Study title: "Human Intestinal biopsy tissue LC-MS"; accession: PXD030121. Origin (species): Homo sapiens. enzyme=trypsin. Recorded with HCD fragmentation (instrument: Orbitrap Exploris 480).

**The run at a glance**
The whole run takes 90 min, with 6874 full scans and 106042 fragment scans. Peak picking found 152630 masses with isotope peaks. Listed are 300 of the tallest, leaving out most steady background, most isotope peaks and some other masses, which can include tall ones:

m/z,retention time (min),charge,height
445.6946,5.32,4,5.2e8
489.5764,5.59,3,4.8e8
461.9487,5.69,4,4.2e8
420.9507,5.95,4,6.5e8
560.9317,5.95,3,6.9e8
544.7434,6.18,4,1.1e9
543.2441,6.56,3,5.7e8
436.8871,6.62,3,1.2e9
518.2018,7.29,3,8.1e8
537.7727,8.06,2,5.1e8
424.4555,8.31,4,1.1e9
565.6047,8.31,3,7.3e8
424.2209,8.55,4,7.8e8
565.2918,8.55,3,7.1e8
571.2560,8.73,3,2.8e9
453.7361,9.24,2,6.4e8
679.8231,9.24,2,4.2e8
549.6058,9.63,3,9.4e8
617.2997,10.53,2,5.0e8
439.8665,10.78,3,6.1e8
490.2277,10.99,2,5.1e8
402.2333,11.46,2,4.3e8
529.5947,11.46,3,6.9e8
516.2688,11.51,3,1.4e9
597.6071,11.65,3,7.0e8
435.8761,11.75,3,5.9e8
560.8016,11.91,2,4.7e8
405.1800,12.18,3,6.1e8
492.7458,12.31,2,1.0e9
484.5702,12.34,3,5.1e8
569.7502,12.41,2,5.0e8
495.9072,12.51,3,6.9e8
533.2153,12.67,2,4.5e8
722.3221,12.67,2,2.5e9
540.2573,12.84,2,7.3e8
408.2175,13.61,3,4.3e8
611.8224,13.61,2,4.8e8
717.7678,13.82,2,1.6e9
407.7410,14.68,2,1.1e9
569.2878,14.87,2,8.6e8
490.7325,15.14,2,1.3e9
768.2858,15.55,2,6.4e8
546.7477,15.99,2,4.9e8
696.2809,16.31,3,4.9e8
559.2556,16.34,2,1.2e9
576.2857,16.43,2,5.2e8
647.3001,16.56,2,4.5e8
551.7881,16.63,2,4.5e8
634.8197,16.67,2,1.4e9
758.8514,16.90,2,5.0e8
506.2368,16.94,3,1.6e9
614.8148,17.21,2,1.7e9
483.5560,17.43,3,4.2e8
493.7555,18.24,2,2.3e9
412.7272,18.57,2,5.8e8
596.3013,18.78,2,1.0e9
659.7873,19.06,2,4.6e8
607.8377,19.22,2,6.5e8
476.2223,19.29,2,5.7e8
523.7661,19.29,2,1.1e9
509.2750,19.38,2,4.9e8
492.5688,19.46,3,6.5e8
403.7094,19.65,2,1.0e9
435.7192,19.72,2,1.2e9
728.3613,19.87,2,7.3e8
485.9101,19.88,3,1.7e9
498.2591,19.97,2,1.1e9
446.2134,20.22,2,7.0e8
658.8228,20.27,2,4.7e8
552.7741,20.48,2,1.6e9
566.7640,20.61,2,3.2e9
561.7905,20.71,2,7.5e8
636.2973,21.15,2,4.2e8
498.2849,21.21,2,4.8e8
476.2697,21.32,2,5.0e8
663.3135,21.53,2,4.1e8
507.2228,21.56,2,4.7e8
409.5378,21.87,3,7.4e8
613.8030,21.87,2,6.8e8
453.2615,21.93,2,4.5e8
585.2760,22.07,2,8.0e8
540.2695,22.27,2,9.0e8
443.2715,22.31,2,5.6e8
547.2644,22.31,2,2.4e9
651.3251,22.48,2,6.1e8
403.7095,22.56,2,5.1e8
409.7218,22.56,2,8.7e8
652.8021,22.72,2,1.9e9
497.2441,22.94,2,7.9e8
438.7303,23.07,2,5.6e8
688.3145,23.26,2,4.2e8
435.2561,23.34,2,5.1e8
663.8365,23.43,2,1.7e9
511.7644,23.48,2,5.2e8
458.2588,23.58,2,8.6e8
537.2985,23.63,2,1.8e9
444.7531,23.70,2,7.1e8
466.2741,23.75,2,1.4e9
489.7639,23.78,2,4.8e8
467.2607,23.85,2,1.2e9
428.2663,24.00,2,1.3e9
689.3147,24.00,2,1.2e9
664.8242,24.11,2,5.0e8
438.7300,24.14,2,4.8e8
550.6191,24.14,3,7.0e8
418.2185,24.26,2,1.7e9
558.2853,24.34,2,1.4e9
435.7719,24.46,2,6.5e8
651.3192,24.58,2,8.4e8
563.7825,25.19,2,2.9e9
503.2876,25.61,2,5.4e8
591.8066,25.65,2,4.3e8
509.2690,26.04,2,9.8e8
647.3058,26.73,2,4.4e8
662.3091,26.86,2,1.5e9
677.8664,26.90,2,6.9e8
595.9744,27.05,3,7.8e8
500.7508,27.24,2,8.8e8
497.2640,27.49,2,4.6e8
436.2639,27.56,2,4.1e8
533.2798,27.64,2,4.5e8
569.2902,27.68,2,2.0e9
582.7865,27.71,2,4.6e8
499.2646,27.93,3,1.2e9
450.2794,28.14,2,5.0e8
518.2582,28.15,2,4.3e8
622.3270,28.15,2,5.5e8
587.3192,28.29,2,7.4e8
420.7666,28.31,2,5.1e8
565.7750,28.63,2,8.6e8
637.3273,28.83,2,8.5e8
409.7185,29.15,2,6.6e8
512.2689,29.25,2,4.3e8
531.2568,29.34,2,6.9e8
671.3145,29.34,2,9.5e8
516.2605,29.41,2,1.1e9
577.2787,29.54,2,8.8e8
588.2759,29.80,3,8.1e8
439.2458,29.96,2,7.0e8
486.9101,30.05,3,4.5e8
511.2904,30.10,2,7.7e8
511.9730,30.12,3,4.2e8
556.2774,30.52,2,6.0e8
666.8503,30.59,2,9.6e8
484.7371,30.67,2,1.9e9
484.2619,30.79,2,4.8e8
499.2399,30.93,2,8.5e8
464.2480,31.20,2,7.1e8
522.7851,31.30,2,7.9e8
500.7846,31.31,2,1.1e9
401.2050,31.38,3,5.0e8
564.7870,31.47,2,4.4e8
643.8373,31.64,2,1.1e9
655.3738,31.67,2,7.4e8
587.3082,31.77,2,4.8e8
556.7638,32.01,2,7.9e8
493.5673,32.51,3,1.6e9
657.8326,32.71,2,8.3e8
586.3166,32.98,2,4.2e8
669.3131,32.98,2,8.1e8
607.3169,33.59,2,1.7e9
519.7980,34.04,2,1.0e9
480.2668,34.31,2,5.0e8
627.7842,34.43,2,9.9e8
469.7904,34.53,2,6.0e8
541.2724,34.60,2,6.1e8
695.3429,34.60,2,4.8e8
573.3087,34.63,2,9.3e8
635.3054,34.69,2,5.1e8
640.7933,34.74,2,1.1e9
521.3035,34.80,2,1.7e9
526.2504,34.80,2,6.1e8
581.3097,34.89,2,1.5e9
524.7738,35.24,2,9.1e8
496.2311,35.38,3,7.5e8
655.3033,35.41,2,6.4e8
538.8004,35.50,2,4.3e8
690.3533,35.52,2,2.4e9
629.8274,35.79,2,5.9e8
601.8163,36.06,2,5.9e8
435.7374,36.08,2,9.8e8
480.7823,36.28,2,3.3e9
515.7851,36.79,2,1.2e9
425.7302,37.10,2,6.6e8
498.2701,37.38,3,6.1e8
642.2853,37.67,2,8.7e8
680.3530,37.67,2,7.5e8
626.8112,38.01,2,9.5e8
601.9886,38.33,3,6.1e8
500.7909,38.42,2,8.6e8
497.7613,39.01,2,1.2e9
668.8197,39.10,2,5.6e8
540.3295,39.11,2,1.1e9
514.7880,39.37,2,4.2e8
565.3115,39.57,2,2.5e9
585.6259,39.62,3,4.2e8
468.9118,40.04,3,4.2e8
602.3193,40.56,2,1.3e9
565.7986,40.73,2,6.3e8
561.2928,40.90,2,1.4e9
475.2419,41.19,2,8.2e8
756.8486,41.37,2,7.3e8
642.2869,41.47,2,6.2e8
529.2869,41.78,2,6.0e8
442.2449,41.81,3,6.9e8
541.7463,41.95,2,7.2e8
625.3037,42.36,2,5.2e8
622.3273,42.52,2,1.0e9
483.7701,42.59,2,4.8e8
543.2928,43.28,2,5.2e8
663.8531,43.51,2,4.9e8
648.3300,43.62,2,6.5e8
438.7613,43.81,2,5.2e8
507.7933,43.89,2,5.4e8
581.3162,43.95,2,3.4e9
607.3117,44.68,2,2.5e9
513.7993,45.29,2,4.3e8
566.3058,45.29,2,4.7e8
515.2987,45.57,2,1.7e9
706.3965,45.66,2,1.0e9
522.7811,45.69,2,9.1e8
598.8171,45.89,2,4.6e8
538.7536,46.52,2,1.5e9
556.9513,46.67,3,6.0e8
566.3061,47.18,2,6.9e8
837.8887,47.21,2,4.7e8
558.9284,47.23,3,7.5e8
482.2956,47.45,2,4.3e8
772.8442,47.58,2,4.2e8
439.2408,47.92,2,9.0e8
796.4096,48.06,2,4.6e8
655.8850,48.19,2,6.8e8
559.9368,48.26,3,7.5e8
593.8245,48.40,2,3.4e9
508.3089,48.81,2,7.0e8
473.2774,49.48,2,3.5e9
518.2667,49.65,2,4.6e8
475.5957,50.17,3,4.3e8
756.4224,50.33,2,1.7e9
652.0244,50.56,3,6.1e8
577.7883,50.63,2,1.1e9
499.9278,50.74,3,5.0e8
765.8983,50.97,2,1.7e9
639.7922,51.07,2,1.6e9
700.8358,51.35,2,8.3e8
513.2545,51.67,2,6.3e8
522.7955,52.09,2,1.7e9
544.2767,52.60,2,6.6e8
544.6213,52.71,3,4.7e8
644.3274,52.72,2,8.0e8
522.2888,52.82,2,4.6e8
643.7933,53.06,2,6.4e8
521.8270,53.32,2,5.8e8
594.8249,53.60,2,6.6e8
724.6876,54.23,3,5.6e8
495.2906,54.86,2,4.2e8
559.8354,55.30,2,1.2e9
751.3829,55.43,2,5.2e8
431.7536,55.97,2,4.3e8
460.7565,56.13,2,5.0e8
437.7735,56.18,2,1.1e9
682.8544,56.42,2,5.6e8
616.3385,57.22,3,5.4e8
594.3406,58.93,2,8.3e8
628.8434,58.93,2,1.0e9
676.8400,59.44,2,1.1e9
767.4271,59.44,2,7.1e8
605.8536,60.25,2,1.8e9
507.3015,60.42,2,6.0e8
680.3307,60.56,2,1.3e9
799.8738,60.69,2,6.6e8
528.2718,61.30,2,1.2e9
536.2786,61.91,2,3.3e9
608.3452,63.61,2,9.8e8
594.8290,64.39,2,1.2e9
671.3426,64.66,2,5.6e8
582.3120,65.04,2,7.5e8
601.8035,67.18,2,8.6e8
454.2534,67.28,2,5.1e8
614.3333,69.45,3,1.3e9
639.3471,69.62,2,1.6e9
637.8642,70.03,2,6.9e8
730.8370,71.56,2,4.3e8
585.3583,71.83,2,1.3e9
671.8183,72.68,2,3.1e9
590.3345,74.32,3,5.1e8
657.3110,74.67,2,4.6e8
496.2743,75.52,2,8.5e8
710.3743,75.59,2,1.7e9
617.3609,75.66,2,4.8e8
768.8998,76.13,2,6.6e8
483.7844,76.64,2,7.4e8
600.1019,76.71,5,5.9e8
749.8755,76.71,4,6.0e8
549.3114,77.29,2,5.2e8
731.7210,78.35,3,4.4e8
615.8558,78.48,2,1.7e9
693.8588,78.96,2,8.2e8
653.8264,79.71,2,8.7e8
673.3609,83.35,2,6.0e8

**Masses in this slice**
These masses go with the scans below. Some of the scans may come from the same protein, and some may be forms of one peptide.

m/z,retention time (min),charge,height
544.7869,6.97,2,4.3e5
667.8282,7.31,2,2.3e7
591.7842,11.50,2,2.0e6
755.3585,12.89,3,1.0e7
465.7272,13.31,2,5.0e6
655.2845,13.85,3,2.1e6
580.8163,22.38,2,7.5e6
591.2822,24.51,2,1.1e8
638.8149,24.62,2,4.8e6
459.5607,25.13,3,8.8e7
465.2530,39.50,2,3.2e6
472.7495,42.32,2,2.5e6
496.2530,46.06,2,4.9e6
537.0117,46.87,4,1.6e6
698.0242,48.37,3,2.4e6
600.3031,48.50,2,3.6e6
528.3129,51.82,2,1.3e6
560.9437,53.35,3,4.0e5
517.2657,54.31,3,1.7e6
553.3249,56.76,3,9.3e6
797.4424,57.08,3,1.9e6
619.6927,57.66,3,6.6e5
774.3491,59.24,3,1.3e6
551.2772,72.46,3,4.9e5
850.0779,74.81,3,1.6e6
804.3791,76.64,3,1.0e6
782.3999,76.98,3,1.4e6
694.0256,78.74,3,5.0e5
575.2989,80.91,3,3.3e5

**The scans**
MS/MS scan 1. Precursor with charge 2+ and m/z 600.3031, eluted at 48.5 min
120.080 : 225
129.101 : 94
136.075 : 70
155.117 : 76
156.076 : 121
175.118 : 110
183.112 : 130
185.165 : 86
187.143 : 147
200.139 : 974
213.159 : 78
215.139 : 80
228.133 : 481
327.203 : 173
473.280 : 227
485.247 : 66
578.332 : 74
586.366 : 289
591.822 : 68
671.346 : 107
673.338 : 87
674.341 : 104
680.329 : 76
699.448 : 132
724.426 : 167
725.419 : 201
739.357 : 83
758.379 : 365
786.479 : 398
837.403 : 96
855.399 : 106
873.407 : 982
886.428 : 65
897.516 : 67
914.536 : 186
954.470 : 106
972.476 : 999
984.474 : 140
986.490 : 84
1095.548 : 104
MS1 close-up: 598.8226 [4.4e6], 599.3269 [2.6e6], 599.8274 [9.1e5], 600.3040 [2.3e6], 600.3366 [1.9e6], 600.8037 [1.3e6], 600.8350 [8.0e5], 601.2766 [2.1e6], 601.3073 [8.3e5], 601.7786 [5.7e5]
Fragment matches: y1 = 175.118 | y3 = 485.247 | y5 = 671.346 | y6 = 758.379 | y7 = 873.407 | y8 = 972.476 | b2 = 228.133 | b3 = 327.203 | y7-H2O = 855.399 | y8-H2O = 954.470 | a2 = 200.139 | int LV-CO = 185.165 | int LV = 213.159 | imm(F) = 120.080 | imm(Y) = 136.075
Sequence: NLVDSSVYFR
Confidence in the match: 99%
From: BLOC-1-related complex subunit 8 (BORCS8, Q96FH0)

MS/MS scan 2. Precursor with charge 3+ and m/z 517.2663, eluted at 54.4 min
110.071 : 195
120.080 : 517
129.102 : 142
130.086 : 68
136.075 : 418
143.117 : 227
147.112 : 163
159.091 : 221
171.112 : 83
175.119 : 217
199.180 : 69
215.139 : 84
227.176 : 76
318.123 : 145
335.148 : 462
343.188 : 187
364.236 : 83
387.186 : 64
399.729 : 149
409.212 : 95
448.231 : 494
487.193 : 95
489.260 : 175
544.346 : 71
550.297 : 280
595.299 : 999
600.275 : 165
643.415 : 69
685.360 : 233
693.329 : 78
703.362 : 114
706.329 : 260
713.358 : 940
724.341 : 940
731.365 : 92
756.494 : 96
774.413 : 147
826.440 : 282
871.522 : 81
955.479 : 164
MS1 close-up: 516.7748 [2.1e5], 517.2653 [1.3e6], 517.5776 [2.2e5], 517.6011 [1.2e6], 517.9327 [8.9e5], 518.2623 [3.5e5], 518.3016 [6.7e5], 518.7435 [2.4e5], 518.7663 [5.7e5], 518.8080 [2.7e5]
Fragment matches: y1 = 175.119 | y2 = 335.148 | y3 = 448.231 | y4 = 595.299 | y5 = 724.341 | b2 = 227.176 | b3 = 364.236 | b5 = 550.297 | b6 = 713.358 | b7 = 826.440 | b8 = 955.479 | y2-NH3 = 318.123 | y5-H2O = 706.329 | a2 = 199.180 | a6 = 685.360 | int HGEY = 487.193 | imm(H) = 110.071 | imm(F) = 120.080 | imm(Y) = 136.075
Sequence: ILHGEYIEFIC[Carbamidomethyl]R
Confidence in the match: 99%
From: Coagulation factor XIII B chain (F13B, P05160)

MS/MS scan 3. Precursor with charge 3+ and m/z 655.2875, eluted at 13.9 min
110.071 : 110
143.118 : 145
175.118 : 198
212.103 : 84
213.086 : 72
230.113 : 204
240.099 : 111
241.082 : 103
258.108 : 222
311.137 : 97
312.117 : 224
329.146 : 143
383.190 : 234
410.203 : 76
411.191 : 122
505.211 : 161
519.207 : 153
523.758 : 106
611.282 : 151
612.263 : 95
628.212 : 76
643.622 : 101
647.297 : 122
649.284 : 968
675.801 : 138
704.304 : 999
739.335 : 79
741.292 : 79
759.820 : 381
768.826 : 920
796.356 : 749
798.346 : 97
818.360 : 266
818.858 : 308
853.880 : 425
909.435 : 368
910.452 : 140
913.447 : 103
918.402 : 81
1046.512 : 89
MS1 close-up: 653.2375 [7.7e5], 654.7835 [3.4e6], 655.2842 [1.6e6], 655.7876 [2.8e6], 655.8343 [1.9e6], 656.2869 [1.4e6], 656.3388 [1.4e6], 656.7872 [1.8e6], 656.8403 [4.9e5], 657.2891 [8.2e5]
Fragment matches: y1 = 175.118 | y5 = 611.282 | y6 = 739.335 | y7 = 796.356 | y8 = 909.435 | y9 = 1046.512 | y9++ = 523.758 | y11++ = 647.297 | y12++ = 675.801 | y13++ = 704.304 | y14++ = 768.826 | y15++ = 818.360 | y16++ = 853.880 | y17++ = 918.402 | b2 = 258.108 | b3 = 329.146 | y14-H2O++ = 759.820 | b2-H2O = 240.099 | b2-NH3 = 241.082 | b3-H2O = 311.137 | b3-NH3 = 312.117 | b4-H2O = 410.203 | b4-NH3 = 411.191 | b10-H2O++ = 519.207 | a2 = 230.113 | prec-H2O+++ = 649.284 | imm(H) = 110.071 | y15++ isotope = 818.858
Sequence: QEAVEGGC[Carbamidomethyl]SHLGQSYADR
Confidence in the match: 99%
From: Collagen alpha-1(III) chain (COL3A1, P02461)

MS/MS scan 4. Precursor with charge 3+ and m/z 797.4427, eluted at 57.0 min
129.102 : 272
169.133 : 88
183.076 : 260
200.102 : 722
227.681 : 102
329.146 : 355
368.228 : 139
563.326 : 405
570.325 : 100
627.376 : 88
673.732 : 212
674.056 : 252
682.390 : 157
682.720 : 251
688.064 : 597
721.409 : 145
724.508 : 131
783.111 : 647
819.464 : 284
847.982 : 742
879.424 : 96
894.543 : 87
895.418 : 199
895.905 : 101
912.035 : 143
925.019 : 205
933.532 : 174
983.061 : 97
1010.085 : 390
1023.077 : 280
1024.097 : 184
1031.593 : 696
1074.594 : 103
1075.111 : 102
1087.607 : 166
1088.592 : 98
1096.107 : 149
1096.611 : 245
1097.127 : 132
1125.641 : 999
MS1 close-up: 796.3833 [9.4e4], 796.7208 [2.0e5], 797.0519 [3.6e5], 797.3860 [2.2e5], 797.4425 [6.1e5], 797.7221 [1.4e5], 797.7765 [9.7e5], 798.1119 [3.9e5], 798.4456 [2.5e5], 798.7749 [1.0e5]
Fragment matches: y6 = 724.508 | y10 = 1125.641 | y10++ = 563.326 | y11++ = 627.376 | y13++ = 721.409 | y15++ = 819.464 | y16++ = 847.982 | y17++ = 933.532 | y18++ = 983.061 | y19++ = 1031.593 | y19+++ = 688.064 | y20++ = 1096.107 | b2 = 200.102 | b3 = 329.146 | y17-NH3++ = 925.019 | y19-NH3++ = 1023.077 | y20-NH3++ = 1087.607 | b2-NH3 = 183.076 | int PVK[Carbamyl] = 368.228 | y20++ isotope = 1096.611
Sequence: AQEPVK[Carbamyl]GPVSTKPGSC[Carbamidomethyl]PIILIR
Confidence in the match: 40%
From: Elafin (PI3, P19957), if the peptide is right

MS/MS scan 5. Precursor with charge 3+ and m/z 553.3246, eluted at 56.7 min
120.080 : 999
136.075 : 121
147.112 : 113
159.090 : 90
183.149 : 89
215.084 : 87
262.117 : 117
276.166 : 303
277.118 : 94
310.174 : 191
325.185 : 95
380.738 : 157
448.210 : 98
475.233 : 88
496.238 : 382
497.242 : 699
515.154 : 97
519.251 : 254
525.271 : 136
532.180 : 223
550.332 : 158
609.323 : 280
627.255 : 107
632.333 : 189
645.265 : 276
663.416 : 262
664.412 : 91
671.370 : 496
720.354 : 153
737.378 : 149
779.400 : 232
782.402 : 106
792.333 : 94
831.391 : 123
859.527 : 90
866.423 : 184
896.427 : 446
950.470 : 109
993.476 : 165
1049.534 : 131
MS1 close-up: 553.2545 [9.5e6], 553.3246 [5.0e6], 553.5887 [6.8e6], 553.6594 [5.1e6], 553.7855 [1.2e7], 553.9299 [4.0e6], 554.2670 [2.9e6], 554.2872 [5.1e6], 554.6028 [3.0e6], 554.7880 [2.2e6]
Fragment matches: y1 = 147.112 | y6 = 671.370 | b5 = 550.332 | b6 = 663.416 | b7++ = 380.738 | y7-NH3 = 782.402
Sequence: ISHLVLPVQPENALK
Confidence in the match: 90%
From: Torsin-1A-interacting protein 1 (TOR1AIP1, Q5JTV8)
Probable co-eluting peptide: QNC[Carbamidomethyl]ELFEQLGEYK, charge 3, m/z 553.25; its peaks: y2 = 310.174 | y4 = 496.238 | b4 = 532.180 | y5 = 609.323 | b5 = 645.265 | y6 = 737.378 | b6 = 792.333 | y7 = 866.423

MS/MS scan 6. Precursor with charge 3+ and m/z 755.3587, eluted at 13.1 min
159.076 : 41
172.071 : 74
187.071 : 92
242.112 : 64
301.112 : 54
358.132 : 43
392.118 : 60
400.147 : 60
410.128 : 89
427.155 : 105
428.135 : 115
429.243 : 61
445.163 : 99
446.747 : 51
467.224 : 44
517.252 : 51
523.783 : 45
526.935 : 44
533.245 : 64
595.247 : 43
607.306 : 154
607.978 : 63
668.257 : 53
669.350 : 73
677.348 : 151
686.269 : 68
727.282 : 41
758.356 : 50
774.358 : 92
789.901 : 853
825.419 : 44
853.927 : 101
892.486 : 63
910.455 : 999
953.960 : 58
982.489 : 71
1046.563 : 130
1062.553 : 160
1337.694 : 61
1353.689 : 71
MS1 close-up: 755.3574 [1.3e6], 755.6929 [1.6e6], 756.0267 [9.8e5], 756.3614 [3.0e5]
Fragment matches: y5 = 429.243 | y10 = 892.486 | y10++ = 446.747 | y12 = 1046.563 | y12++ = 523.783 | y15 = 1353.689 | y15++ = 677.348 | y18++ = 789.901 | y19++ = 825.419 | y20++ = 853.927 | y21++ = 910.455 | y22++ = 953.960 | y23++ = 982.489 | b2 = 187.071 | b3 = 301.112 | b4 = 358.132 | b5 = 445.163 | b8 = 686.269 | b5-H2O = 427.155 | b5-NH3 = 428.135 | b8-H2O = 668.257 | a2 = 159.076 | int NG = 172.071 | int P[Oxidation]GA = 242.112 | int P[Oxidation]GAPGA = 467.224 | int PGAP[Oxidation]GH = 533.245
Sequence: GENGSP[Oxidation]GAPGAP[Oxidation]GHPGPP[Oxidation]GPVGPAGK
Confidence in the match: 25%
Runners-up: GENGSP[Oxidation]GAP[Oxidation]GAPGHPGPP[Oxidation]GPVGPAGK (prob. 5%)
Too few site-determining ions to place the modification firmly.
From: Collagen alpha-1(III) chain (COL3A1, P02461), if the peptide is right

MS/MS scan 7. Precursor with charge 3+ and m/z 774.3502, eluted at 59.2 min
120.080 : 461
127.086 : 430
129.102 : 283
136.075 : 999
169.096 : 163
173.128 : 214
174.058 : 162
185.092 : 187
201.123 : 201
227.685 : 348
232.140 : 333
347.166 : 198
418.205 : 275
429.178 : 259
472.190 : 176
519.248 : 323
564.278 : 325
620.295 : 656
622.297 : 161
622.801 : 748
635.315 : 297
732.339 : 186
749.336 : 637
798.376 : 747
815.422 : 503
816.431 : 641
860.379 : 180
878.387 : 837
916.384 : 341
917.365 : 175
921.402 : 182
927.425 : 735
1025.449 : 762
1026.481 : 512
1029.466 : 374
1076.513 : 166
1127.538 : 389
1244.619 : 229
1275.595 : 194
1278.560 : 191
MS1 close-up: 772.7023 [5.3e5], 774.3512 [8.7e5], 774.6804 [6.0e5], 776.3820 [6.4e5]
Fragment matches: y5 = 564.278 | y6 = 635.315 | y7 = 798.376 | y8 = 927.425 | y9 = 1026.481 | y10 = 1127.538 | b8 = 917.365 | y1-H2O = 129.102 | imm(Y) = 136.075
Sequence: WEEQSQ[Deamidated]GAIYTVEYAC[Carbamidomethyl]SAVK isolated at M+1
Confidence in the match: 40%
Runners-up: WEEQ[Deamidated]SQGAIYTVEYAC[Carbamidomethyl]SAVK isolated at M+1 (prob. 35%); WEEQSQGAIYTVEYAC[Carbamidomethyl]SAVK isolated at M+2 (prob. 15%)
A deamidated peptide is hard to tell from a heavier isotope of the unmodified one.
From: BLOC-1-related complex subunit 8 (BORCS8, Q96FH0)

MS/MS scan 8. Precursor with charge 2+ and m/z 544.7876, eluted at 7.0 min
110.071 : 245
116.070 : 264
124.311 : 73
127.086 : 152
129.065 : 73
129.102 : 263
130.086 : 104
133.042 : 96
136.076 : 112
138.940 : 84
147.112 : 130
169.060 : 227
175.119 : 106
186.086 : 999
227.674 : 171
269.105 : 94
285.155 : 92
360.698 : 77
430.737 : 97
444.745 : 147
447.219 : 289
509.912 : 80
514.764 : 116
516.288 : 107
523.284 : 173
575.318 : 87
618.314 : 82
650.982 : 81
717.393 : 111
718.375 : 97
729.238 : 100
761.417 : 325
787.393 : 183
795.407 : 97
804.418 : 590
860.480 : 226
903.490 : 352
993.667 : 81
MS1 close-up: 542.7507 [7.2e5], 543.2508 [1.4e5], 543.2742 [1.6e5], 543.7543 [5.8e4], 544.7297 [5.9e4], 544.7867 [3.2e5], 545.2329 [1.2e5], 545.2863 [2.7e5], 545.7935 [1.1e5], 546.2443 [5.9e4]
Fragment matches: y1 = 147.112 | y4 = 447.219 | y5 = 618.314 | y6 = 717.393 | y7 = 804.418 | y8 = 903.490 | b2 = 186.086 | b3 = 285.155 | y1-H2O = 129.102 | y1-NH3 = 130.086 | y7-NH3 = 787.393 | b2-NH3 = 169.060
Sequence: GQVSVK[Carbamyl]GQDK
Confidence in the match: 90%
From: Elafin (PI3, P19957)

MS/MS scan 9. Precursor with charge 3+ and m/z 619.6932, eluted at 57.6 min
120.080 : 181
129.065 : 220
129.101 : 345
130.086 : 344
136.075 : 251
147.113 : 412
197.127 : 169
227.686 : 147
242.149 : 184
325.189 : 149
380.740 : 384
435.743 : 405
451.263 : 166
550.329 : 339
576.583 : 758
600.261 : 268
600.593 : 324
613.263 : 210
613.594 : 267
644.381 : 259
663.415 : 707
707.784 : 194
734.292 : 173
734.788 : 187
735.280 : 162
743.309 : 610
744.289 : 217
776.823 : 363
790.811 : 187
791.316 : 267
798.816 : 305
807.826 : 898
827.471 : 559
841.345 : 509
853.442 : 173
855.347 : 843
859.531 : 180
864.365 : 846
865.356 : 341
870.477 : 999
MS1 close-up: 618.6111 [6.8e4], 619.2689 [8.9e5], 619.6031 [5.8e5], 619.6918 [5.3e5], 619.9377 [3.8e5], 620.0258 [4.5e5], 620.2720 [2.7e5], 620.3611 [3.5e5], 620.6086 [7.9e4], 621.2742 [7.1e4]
Fragment matches: y5 = 644.381 | y7 = 870.477 | y7++ = 435.743 | b4 = 451.263 | b5 = 550.329 | b6 = 663.415 | b7++ = 380.740 | b8 = 859.531 | y7-NH3 = 853.442
Sequence: ISHLVLPVQPENALK[Carbamyl]R
Confidence in the match: 40%
From: Torsin-1A-interacting protein 1 (TOR1AIP1, Q5JTV8), if the peptide is right

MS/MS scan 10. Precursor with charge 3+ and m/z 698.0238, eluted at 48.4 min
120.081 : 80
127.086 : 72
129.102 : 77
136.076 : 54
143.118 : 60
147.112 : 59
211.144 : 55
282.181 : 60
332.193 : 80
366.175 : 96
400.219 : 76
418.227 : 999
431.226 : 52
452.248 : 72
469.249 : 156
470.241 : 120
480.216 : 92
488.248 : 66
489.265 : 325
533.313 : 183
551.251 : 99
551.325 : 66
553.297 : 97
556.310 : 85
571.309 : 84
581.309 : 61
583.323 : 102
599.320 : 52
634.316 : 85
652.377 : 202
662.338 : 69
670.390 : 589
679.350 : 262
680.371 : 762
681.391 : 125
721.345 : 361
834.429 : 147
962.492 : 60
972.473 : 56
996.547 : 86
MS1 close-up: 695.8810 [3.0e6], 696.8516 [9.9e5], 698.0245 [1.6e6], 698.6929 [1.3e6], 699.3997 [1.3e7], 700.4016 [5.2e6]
Fragment matches: y1 = 147.112 | y6 = 634.316 | y7 = 721.345 | y8 = 834.429 | y9 = 962.492 | y1-H2O = 129.102
Sequence: K[Carbamyl]MDVLKATAEQISSQTGNK
Confidence in the match: 30%
Runners-up: KMDVLK[Carbamyl]ATAEQISSQTGNK (prob. 5%)
Too few site-determining ions to place the modification firmly.
From: 2,4-dienoyl-CoA reductase [(3E)-enoyl-CoA-producing], mitochondrial (DECR1, Q16698), if the peptide is right

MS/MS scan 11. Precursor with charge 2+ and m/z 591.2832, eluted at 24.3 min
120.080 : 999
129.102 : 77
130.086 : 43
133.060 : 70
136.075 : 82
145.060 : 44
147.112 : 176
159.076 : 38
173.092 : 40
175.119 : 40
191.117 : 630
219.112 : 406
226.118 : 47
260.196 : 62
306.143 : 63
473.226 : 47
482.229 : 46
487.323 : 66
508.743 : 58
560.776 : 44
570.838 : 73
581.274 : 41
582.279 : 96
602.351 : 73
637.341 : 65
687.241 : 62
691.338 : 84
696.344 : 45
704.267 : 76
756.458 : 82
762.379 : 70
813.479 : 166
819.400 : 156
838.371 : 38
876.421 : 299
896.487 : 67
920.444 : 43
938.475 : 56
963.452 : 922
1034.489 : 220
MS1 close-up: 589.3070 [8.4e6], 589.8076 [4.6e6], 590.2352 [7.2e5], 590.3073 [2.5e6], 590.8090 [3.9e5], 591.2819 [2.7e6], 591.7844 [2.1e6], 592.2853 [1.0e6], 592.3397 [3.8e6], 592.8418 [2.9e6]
Fragment matches: y1 = 147.112 | y2 = 260.196 | y4 = 487.323 | y5 = 602.351 | y6 = 762.379 | y7 = 819.400 | y8 = 876.421 | y9 = 963.452 | y9++ = 482.229 | y10 = 1034.489 | b2 = 219.112 | b3 = 306.143 | y1-H2O = 129.102 | y1-NH3 = 130.086 | y9-H2O++ = 473.226 | y10-H2O++ = 508.743 | a2 = 191.117 | prec-H2O++ = 582.279 | int SG = 145.060 | int AS = 159.076 | imm(F) = 120.080
Sequence: FASGGC[Carbamidomethyl]DNLIK
Confidence in the match: 99%
From: Protein SEC13 homolog (SEC13, P55735)

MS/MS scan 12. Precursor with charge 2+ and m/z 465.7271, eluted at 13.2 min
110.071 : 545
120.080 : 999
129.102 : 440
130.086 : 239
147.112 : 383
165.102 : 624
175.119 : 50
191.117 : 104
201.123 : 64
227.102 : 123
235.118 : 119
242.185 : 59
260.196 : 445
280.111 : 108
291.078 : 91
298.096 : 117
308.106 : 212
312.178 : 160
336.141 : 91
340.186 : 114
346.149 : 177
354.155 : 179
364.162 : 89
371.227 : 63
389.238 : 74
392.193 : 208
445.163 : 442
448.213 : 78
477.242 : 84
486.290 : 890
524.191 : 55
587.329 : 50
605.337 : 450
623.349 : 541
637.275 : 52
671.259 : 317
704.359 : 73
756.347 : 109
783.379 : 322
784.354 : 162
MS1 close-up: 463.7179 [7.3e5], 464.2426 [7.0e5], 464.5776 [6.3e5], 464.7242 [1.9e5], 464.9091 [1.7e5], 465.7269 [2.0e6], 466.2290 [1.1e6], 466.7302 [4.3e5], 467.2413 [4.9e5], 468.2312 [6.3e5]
Fragment matches: y1 = 147.112 | y2 = 260.196 | y3 = 389.238 | y4 = 486.290 | y5 = 623.349 | y5++ = 312.178 | y6 = 783.379 | y6++ = 392.193 | b2 = 308.106 | b3 = 445.163 | b5 = 671.259 | y1-H2O = 129.102 | y1-NH3 = 130.086 | y2-H2O = 242.185 | y3-H2O = 371.227 | y5-H2O = 605.337 | a2 = 280.111 | int PE = 227.102 | int HP = 235.118 | int C[Carbamidomethyl]H = 298.096 | int PEL = 340.186 | int HPE-H2O = 346.149 | int HPE = 364.162 | int HPEL = 477.242 | int C[Carbamidomethyl]HPE = 524.191 | imm(H) = 110.071 | imm(F) = 120.080
Sequence: FC[Carbamidomethyl]HPELK
Confidence in the match: 99%
From: Collagen alpha-1(III) chain (COL3A1, P02461)

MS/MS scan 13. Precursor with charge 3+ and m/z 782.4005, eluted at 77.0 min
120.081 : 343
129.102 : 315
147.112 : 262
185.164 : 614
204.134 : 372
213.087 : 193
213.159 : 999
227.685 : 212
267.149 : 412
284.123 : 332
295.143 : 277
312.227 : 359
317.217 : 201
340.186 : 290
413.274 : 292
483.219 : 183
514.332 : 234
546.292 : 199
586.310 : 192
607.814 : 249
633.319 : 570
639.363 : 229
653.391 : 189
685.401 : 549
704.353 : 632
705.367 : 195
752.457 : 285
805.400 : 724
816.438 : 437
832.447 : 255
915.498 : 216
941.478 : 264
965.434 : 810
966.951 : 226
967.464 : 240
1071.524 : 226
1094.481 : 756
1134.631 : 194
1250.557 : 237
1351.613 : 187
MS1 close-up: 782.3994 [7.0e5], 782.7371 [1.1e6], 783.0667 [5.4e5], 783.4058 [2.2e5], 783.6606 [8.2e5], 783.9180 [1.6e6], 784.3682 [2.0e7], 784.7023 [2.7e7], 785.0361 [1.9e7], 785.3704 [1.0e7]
Fragment matches: y1 = 147.112 | y2 = 204.134 | y3 = 317.217 | y5 = 546.292 | y6 = 633.319 | y7 = 704.353 | y8 = 805.400 | y9 = 965.434 | y9++ = 483.219 | y10 = 1094.481 | y12 = 1250.557 | y13 = 1351.613 | y18++ = 966.951 | b2 = 213.159 | b3 = 312.227 | b4 = 413.274 | b6 = 639.363 | b7 = 752.457 | y1-H2O = 129.102 | b11-H2O = 1134.631 | a2 = 185.164 | int PEL = 340.186
Sequence: VLVTPELLETGVEC[Carbamidomethyl]TASNDLGK
Confidence in the match: 99%
From: Cell surface glycoprotein MUC18 (MCAM, P43121)

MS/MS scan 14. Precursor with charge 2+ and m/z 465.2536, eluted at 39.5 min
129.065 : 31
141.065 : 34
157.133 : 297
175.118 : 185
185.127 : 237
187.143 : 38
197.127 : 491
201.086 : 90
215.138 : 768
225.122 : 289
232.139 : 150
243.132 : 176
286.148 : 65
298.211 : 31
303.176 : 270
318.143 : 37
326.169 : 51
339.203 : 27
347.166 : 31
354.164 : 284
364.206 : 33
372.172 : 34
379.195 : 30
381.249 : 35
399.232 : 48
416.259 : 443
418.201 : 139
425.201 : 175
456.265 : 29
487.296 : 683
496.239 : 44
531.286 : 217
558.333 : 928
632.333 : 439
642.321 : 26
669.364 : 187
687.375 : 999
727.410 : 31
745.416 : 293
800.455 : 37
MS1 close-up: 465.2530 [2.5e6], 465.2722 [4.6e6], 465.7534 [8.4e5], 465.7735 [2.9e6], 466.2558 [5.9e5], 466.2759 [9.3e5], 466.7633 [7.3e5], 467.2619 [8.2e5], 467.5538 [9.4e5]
Fragment matches: y1 = 175.118 | y4 = 487.296 | y5 = 558.333 | y6 = 687.375 | y7 = 800.455 | b2 = 243.132 | b3 = 372.172 | y6-H2O = 669.364 | b2-H2O = 225.122 | b3-H2O = 354.164 | b4-H2O = 425.201 | a2 = 215.138 | int EA = 201.086
Sequence: EIEALQAR
Confidence in the match: 70%
Runners-up: EIEALAQR (prob. 30%)
The peaks leave doubt about the order of one residue pair.
From: Disrupted in schizophrenia 1 protein (DISC1, Q9NRI5), if the peptide is right
Probable co-eluting peptide: ALLTLADGR, charge 2, m/z 465.27; its peaks: b2 = 185.127 | y2 = 232.139 | b3 = 298.211 | y3 = 347.166 | y4 = 418.201 | y5 = 531.286 | y6 = 632.333 | y7 = 745.416

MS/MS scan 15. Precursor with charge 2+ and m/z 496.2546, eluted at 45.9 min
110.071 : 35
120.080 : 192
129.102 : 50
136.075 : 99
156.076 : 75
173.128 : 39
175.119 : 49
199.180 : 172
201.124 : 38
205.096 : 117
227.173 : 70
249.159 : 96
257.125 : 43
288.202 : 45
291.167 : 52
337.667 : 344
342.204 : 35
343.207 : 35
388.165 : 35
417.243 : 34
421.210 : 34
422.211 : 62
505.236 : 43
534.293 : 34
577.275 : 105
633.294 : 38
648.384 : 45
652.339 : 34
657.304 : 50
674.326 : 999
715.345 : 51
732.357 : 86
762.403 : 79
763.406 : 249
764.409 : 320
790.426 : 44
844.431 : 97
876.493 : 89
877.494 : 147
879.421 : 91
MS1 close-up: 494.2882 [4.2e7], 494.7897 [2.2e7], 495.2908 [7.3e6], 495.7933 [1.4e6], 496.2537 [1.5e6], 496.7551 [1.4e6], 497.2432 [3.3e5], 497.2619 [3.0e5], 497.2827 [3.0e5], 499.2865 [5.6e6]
Fragment matches: y1 = 175.119 | y2 = 288.202 | y3 = 417.243 | y4 = 577.275 | y5 = 674.326 | y5++ = 337.667 | y7 = 844.431 | b2 = 205.096 | y5-NH3 = 657.304 | imm(F) = 120.080
Sequence: FGIPC[Carbamidomethyl]ELR
Confidence in the match: 99%
From: Bifunctional phosphoribosylaminoimidazole carboxylase/phosphoribosylaminoimidazole succinocarboxamide synthetase (PAICS, P22234)

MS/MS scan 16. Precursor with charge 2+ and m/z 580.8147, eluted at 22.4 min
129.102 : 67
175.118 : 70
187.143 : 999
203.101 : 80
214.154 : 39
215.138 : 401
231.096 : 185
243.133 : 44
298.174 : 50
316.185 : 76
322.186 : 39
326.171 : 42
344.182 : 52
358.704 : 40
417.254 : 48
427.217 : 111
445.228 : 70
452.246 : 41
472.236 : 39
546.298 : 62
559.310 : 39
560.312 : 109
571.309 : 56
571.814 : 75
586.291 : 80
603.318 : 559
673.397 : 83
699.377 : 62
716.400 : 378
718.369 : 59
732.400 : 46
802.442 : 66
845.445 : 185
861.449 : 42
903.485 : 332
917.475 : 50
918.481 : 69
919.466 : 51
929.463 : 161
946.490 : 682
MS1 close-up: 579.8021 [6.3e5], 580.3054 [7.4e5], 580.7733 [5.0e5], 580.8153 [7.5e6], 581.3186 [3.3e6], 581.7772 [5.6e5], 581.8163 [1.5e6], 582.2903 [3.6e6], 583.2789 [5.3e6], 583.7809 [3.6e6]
Fragment matches: y1 = 175.118 | y3 = 417.254 | y4 = 546.298 | y5 = 603.318 | y6 = 716.400 | y6++ = 358.704 | y7 = 845.445 | y8 = 946.490 | b2 = 215.138 | b3 = 316.185 | b4 = 445.228 | y5-NH3 = 586.291 | y6-NH3 = 699.377 | y8-NH3 = 929.463 | b3-H2O = 298.174 | b4-H2O = 427.217 | a2 = 187.143 | prec-H2O++ = 571.814 | int TE-CO = 203.101 | int TE = 231.096 | int EL = 243.133 | int ITE-H2O = 326.171 | int ITE = 344.182
Sequence: TITELGEK[Carbamyl]AR
Confidence in the match: 85%
From: Dihydrolipoyllysine-residue succinyltransferase component of 2-oxoglutarate dehydrogenase complex, mitochondrial (DLST, P36957)

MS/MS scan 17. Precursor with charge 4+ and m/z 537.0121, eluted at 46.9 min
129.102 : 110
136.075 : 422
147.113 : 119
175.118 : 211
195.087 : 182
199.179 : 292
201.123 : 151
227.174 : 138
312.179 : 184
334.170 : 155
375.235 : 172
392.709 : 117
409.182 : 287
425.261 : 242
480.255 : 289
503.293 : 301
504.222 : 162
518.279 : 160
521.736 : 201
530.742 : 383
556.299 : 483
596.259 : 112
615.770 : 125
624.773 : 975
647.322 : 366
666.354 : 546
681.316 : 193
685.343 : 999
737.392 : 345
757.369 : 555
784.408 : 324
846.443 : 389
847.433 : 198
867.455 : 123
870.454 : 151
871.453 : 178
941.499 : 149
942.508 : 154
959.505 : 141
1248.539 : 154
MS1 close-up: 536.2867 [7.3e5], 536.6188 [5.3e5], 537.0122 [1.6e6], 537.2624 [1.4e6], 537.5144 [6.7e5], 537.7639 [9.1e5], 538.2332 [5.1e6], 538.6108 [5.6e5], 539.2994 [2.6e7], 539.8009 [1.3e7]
Fragment matches: y1 = 175.118 | y2 = 312.179 | y3 = 425.261 | y4 = 556.299 | y5 = 685.343 | y6 = 784.408 | y6++ = 392.709 | b2 = 195.087 | b7++ = 409.182 | b10++ = 530.742 | b11++ = 596.259 | b12 = 1248.539 | b12++ = 624.773 | b13++ = 681.316 | y5-H2O++ = 334.170 | b10-H2O++ = 521.736 | b12-H2O++ = 615.770
Sequence: GHLDHEQVGSMGLVEMLHR
Confidence in the match: 99%
From: WD repeat domain phosphoinositide-interacting protein 4 (WDR45, Q9Y484)
Probable co-eluting peptide: KLEAAEDIAYQLSR, charge 3, m/z 536.28; its peaks: y3 = 375.235 | y4 = 503.293 | y5 = 666.354 | y6 = 737.392 | b7 = 757.369 | b8 = 870.454

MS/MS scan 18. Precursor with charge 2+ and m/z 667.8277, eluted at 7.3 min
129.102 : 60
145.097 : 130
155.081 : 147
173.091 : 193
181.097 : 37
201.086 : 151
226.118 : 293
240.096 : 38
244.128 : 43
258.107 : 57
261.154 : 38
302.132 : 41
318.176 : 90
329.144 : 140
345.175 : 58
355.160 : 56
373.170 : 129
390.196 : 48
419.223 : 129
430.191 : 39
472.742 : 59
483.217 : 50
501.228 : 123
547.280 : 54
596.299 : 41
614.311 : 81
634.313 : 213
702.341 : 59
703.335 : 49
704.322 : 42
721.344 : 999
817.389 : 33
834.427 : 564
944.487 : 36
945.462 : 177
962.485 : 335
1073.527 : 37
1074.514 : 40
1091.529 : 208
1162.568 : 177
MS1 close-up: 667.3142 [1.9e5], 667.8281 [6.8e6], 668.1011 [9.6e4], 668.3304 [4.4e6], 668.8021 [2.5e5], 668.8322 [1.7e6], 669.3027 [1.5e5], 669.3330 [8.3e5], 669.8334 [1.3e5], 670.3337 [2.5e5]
Fragment matches: y2 = 261.154 | y3 = 318.176 | y4 = 419.223 | y5 = 547.280 | y6 = 634.313 | y7 = 721.344 | y8 = 834.427 | y9 = 962.485 | y10 = 1091.529 | y11 = 1162.568 | b2 = 173.091 | b3 = 244.128 | b4 = 373.170 | b5 = 501.228 | b6 = 614.311 | y1-H2O = 129.102 | y7-H2O = 703.335 | y7-NH3 = 704.322 | y9-NH3 = 945.462 | y9-H2O++ = 472.742 | y10-H2O = 1073.527 | b2-H2O = 155.081 | b3-H2O = 226.118 | b4-H2O = 355.160 | b5-H2O = 483.217 | b6-H2O = 596.299 | a2 = 145.097 | a4 = 345.175 | int AE = 201.086 | int EQ-H2O = 240.096 | int EQ = 258.107 | int TAE = 302.132 | int AEQ = 329.144 | int TAEQ = 430.191
Sequence: ATAEQISSQTGNK
Confidence in the match: 99%
From: 2,4-dienoyl-CoA reductase [(3E)-enoyl-CoA-producing], mitochondrial (DECR1, Q16698)

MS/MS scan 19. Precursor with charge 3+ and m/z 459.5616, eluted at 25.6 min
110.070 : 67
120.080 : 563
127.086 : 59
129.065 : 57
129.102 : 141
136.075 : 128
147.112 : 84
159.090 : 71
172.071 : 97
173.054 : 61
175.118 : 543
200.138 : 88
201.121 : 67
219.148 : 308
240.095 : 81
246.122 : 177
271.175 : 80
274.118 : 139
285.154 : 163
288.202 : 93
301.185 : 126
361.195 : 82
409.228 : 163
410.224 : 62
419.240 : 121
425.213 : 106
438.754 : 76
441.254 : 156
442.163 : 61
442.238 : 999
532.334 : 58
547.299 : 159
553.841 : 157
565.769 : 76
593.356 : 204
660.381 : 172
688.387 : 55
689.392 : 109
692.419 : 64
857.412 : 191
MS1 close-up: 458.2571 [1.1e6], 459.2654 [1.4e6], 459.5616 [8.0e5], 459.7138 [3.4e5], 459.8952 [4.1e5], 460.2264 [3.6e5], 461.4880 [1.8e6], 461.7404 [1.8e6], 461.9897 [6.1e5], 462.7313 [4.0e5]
Fragment matches: nothing assigned
Sequence: no peptide assigned

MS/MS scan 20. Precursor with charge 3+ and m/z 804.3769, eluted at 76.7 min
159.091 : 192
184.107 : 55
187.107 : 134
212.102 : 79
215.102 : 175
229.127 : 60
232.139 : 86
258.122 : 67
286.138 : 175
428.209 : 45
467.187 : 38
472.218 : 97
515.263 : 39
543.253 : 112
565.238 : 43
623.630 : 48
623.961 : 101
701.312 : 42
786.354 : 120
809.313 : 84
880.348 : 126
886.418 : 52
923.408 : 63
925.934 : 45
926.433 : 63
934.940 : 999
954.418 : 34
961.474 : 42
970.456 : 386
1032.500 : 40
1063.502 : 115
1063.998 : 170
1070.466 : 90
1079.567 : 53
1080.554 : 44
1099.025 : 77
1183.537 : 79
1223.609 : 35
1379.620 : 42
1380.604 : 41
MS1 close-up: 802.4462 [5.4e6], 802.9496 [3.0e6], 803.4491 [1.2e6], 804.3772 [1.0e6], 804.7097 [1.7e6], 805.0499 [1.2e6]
Fragment matches: nothing assigned
Sequence: no reliable match

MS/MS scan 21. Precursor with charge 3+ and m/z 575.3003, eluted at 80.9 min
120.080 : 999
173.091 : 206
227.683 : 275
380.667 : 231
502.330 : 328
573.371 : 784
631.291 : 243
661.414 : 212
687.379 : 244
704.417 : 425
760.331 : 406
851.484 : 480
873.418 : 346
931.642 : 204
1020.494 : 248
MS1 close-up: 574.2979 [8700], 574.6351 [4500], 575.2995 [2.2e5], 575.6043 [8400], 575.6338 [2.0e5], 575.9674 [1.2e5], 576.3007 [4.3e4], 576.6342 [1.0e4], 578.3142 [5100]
Fragment matches: y4 = 502.330 | y5 = 573.371 | y6 = 704.417 | y7 = 851.484 | b2 = 173.091 | b6 = 631.291 | b7 = 760.331 | b8 = 873.418 | b9 = 1020.494 | y6-NH3 = 687.379 | imm(F) = 120.080
Sequence: TAMNVNEIFMAIAK[Carbamyl]K
Confidence in the match: 80%
Runners-up: TAMNVNEIFMAIAKK[Carbamyl] (prob. 5%)
Too few site-determining ions to place the modification firmly.
From: Ras-related protein Rab-5C (RAB5C, P51148)

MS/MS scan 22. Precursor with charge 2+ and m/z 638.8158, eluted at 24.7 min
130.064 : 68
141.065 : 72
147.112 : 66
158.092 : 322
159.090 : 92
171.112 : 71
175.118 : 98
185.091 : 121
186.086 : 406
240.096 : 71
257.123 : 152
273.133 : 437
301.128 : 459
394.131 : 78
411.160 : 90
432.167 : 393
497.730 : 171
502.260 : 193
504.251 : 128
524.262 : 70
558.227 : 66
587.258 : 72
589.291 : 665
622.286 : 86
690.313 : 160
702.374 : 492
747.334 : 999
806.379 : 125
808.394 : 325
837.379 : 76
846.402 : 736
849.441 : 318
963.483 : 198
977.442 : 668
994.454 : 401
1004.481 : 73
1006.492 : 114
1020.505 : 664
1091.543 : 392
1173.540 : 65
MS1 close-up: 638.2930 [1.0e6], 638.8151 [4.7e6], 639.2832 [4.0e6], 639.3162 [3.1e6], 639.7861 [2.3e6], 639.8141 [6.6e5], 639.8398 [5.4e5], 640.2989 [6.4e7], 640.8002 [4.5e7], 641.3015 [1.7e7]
Fragment matches: y1 = 175.118 | y4 = 502.260 | y5 = 589.291 | y6 = 702.374 | y7 = 849.441 | y8 = 963.483 | y9 = 1020.505 | y10 = 1091.543 | b2 = 186.086 | b3 = 257.123 | b3-NH3 = 240.096 | b5-NH3 = 411.160 | b6-NH3 = 558.227 | a2 = 158.092 | int SP = 185.091
Sequence: NAAGNFISPTER
Confidence in the match: 99%
From: 2,4-dienoyl-CoA reductase [(3E)-enoyl-CoA-producing], mitochondrial (DECR1, Q16698)

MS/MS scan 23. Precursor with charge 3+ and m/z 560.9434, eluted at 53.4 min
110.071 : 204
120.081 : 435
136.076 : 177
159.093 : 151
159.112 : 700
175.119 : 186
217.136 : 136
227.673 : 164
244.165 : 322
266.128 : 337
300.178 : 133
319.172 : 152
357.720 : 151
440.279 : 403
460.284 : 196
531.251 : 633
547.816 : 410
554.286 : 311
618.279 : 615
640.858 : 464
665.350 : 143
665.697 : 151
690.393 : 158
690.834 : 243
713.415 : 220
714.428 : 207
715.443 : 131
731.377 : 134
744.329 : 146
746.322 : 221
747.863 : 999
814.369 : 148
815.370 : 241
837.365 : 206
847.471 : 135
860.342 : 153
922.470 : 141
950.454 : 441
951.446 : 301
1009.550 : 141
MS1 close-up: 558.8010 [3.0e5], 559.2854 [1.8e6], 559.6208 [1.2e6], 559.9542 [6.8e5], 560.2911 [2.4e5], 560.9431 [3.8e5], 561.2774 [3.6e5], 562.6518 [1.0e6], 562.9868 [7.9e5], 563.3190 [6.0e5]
Fragment matches: y1 = 175.119 | y3 = 319.172 | y5 = 531.251 | y5++ = 266.128 | y6 = 618.279 | y7 = 731.377 | y13++ = 690.834 | y14++ = 747.863 | b8 = 837.365 | b9 = 950.454 | a2 = 159.112
Sequence: SVNGQIESLISPDGSR plus a sodium ion in place of a proton (+21.982 Da), site not determined
Confidence in the match: 90%
From: Collagen alpha-1(III) chain (COL3A1, P02461)

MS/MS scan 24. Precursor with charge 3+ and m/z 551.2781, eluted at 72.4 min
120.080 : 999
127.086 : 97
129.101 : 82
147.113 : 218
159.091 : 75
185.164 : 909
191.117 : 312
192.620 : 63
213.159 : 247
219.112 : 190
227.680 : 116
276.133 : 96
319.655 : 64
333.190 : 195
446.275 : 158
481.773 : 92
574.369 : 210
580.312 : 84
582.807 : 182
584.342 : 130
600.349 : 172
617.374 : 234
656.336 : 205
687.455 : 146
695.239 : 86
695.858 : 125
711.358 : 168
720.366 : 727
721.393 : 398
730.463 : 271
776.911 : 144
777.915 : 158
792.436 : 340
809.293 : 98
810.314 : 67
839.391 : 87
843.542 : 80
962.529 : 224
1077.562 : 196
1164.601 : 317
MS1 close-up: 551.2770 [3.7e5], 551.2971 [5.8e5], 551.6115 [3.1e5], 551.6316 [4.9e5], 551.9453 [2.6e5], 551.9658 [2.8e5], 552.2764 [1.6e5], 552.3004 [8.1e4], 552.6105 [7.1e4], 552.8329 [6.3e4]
Relative to scan 11, this peptide measures about 470.26 Da heavier. Recurring here: that scan's b2 and y1. Shifted by that mass: that scan's y2 to 730.463 (y5 here).
Fragment matches: y1 = 147.113 | y2 = 333.190 | y3 = 446.275 | y4 = 617.374 | y5 = 730.463 | y6 = 843.542 | b2 = 219.112 | b7 = 695.239 | b8 = 809.293 | y1-H2O = 129.101 | y4-NH3 = 600.349 | a2 = 191.117 | imm(F) = 120.080 | imm(W) = 159.091
Sequence: FASGGC[Carbamidomethyl]DNLIK[Carbamyl]LWK
Confidence in the match: 90%
From: Protein SEC13 homolog (SEC13, P55735)

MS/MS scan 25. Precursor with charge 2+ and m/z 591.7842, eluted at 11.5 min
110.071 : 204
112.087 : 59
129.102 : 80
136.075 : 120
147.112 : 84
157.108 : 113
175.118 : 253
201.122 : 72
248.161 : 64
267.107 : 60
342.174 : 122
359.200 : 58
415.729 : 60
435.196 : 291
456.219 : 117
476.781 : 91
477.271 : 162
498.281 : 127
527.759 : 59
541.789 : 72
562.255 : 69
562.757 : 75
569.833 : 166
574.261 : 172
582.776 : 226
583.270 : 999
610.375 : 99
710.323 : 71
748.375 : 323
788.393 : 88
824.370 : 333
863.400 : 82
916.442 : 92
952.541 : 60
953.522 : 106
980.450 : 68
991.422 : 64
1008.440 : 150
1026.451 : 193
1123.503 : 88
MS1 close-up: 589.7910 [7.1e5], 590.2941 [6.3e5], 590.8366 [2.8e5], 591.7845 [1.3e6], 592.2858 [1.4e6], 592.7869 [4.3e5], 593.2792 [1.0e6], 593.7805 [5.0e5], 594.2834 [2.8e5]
Fragment matches: y1 = 175.118 | y3 = 359.200 | y6 = 748.375 | y7 = 863.400 | y8 = 1026.451 | b3 = 435.196 | b5 = 710.323 | b6 = 824.370 | b8 = 1008.440 | y1-H2O = 157.108 | y3-NH3 = 342.174 | y4-NH3 = 456.219 | b8-NH3 = 991.422 | a8 = 980.450 | prec-H2O++ = 582.776 | prec-NH3++ = 583.270 | imm(R-NH3) = 112.087 | imm(Y) = 136.075
Sequence: RYDFQNPSR
Confidence in the match: 99%
From: SWI/SNF complex subunit SMARCC2 (SMARCC2, Q8TAQ2)

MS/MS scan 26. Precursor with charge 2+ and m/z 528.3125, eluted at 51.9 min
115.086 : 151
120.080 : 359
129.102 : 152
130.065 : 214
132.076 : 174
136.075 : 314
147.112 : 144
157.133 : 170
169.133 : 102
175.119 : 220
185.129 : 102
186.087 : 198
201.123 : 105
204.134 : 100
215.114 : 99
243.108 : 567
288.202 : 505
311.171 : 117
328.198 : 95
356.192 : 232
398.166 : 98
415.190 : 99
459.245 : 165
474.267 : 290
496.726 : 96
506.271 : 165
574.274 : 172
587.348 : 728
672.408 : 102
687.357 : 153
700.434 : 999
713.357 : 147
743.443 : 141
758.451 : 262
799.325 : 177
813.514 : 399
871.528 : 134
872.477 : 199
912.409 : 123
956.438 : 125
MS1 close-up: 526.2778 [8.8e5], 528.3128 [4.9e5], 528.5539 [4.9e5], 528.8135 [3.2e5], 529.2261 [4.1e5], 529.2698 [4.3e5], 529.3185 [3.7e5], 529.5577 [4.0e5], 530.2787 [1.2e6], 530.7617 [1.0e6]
Fragment matches: y1 = 175.119 | y2 = 288.202 | y4 = 474.267 | y5 = 587.348 | y6 = 700.434 | y7 = 813.514 | b3 = 243.108 | b4 = 356.192 | a3 = 215.114 | a4 = 328.198 | int IA-CO = 157.133 | int IA = 185.129 | int GQ = 186.087
Sequence: GGQILIADLR
Confidence in the match: 99%
From: Protein SEC13 homolog (SEC13, P55735)

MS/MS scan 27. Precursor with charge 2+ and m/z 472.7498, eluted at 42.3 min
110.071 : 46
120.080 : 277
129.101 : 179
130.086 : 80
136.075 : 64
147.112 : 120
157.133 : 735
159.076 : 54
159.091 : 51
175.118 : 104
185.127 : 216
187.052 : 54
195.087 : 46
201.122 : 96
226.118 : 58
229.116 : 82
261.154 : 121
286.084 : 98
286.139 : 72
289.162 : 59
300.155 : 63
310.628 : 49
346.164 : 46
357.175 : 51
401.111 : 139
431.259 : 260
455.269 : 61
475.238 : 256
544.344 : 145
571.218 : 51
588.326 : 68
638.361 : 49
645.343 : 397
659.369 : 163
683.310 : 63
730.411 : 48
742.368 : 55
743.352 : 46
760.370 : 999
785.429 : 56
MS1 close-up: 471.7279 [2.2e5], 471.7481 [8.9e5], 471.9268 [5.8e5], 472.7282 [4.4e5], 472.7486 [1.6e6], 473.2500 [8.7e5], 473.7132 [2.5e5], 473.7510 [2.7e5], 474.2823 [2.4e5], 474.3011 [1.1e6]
Fragment matches: y1 = 175.118 | y2 = 289.162 | y3 = 475.238 | y4 = 588.326 | y5 = 645.343 | y6 = 760.370 | b2 = 185.127 | b3 = 300.155 | b4 = 357.175 | a2 = 157.133 | int LD-CO = 201.122 | int LD = 229.116 | int LDG = 286.139 | imm(W) = 159.091
Sequence: ALDGLWNR
Confidence in the match: 99%
From: GDH/6PGL endoplasmic bifunctional protein (H6PD, O95479)

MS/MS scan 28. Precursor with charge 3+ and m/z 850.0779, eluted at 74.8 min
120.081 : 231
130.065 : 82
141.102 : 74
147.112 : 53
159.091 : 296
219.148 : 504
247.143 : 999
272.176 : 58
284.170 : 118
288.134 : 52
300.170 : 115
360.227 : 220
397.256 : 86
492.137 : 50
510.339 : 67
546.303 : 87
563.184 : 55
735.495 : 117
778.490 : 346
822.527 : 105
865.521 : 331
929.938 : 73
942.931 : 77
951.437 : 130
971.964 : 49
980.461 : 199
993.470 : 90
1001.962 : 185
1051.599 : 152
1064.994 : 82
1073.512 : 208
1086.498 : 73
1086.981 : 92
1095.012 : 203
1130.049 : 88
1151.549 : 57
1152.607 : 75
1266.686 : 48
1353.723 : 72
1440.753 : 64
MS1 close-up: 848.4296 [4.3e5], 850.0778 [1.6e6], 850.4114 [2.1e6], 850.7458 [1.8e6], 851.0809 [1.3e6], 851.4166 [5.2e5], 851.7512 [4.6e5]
Fragment matches: y1 = 147.112 | y2 = 284.170 | y3 = 397.256 | y4 = 510.339 | y6 = 778.490 | y7 = 865.521 | y8 = 1051.599 | y10 = 1266.686 | y11 = 1353.723 | y12 = 1440.753 | y16++ = 951.437 | y17++ = 1001.962 | y18++ = 1095.012 | y19++ = 1151.549 | b2 = 247.143 | b3 = 360.227 | b4 = 546.303 | y16-NH3++ = 942.931 | y18-NH3++ = 1086.498 | a2 = 219.148 | int IW-CO = 272.176 | int WT = 288.134 | int IW = 300.170 | int TC[Carbamidomethyl]DD = 492.137 | imm(F) = 120.081 | imm(W) = 159.091
Sequence: VFIWTC[Carbamidomethyl]DDASSNTWSPK[Carbamyl]LLHK
Confidence in the match: 90%
From: Protein SEC13 homolog (SEC13, P55735)

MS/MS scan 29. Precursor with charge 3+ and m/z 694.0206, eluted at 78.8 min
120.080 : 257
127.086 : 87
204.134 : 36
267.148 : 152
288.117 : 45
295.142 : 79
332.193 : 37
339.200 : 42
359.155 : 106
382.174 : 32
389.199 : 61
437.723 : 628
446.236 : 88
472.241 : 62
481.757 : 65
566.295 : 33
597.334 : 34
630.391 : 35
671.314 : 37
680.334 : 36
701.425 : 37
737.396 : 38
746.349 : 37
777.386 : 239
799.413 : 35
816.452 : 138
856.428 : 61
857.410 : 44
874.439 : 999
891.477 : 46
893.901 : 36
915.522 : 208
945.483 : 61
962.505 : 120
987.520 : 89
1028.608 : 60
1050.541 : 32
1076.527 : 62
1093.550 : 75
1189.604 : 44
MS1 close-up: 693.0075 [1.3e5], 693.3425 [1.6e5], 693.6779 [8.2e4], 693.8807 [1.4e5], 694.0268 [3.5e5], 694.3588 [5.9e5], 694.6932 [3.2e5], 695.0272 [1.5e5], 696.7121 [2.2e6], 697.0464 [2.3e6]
Fragment matches: y2 = 204.134 | y3 = 332.193 | y5 = 566.295 | y6 = 680.334 | y7 = 777.386 | y7++ = 389.199 | y8 = 874.439 | y8++ = 437.723 | y9 = 987.520 | y11 = 1189.604 | b2 = 295.142 | b3 = 382.174 | b7 = 891.477 | b7++ = 446.236 | b8 = 962.505 | b8++ = 481.757 | b9 = 1093.550 | y8-H2O = 856.428 | y8-NH3 = 857.410 | b8-NH3 = 945.483 | b9-NH3 = 1076.527 | a2 = 267.148 | int PLQ = 339.200 | int PPNSFQ = 671.314 | imm(F) = 120.080
Sequence: FFSPLQK[Carbamyl]AMLPPNSFQGK
Confidence in the match: 85%
From: 2,4-dienoyl-CoA reductase [(3E)-enoyl-CoA-producing], mitochondrial (DECR1, Q16698)

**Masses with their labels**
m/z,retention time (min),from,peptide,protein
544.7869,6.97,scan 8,GQVSVK[Carbamyl]GQDK,PI3
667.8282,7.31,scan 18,ATAEQISSQTGNK,DECR1
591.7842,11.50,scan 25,RYDFQNPSR,SMARCC2
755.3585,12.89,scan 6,GENGSP[Oxidation]GAPGAP[Oxidation]GHPGPP[Oxidation]GPVGPAGK (only a guess),"COL3A1, if the peptide is right"
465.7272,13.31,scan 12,FC[Carbamidomethyl]HPELK,COL3A1
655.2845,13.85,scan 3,QEAVEGGC[Carbamidomethyl]SHLGQSYADR,COL3A1
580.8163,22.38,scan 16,TITELGEK[Carbamyl]AR,DLST
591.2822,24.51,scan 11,FASGGC[Carbamidomethyl]DNLIK,SEC13
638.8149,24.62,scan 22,NAAGNFISPTER,DECR1
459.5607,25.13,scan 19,unlabelled,-
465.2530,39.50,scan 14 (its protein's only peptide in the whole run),EIEALQAR (uncertain),"DISC1, if the peptide is right (rests on one peptide)"
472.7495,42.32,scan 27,ALDGLWNR,H6PD
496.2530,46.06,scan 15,FGIPC[Carbamidomethyl]ELR,PAICS
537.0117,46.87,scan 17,GHLDHEQVGSMGLVEMLHR,WDR45
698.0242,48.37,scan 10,K[Carbamyl]MDVLKATAEQISSQTGNK (only a guess),"DECR1, if the peptide is right"
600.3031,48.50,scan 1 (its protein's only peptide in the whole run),NLVDSSVYFR,BORCS8 (rests on one peptide)
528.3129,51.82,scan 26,GGQILIADLR,SEC13
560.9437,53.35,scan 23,"SVNGQIESLISPDGSR, carrying a sodium ion in place of a proton (+21.982 Da) at an undetermined site",COL3A1
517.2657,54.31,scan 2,ILHGEYIEFIC[Carbamidomethyl]R,F13B
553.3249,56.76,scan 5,ISHLVLPVQPENALK,TOR1AIP1
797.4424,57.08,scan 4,AQEPVK[Carbamyl]GPVSTKPGSC[Carbamidomethyl]PIILIR (only a guess),"PI3, if the peptide is right"
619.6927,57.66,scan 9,ISHLVLPVQPENALK[Carbamyl]R (only a guess),"TOR1AIP1, if the peptide is right"
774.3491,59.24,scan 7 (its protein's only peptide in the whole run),WEEQSQ[Deamidated]GAIYTVEYAC[Carbamidomethyl]SAVK isolated at M+1 (uncertain),BORCS8 (rests on one peptide)
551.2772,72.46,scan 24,FASGGC[Carbamidomethyl]DNLIK[Carbamyl]LWK,SEC13
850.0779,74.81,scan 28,VFIWTC[Carbamidomethyl]DDASSNTWSPK[Carbamyl]LLHK,SEC13
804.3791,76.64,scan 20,unlabelled,-
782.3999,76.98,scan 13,VLVTPELLETGVEC[Carbamidomethyl]TASNDLGK,MCAM
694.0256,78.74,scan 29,FFSPLQK[Carbamyl]AMLPPNSFQGK,DECR1
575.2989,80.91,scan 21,TAMNVNEIFMAIAK[Carbamyl]K (site uncertain),RAB5C

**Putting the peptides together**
- Scans 1 and 7: 2 peptides of BLOC-1-related complex subunit 8 (BORCS8, Q96FH0). These scans cover residues 56-85 of its 119 residues.
- Scans 3, 12 and 23: 3 peptides of Collagen alpha-1(III) chain (COL3A1, P02461). These scans cover residues 25-42, 1240-1255 and 1267-1273 of its 1466 residues. Scan 6 may belong here too.
- Scans 11, 24, 26 and 28: 4 peptides of Protein SEC13 homolog (SEC13, P55735). These scans cover residues 45-54, 182-195 and 240-260 of its 322 residues.
- Scans 18, 22 and 29: 3 peptides of 2,4-dienoyl-CoA reductase [(3E)-enoyl-CoA-producing], mitochondrial (DECR1, Q16698). These scans cover residues 43-60, 98-110 and 144-155 of its 335 residues. Scan 10 may belong here too.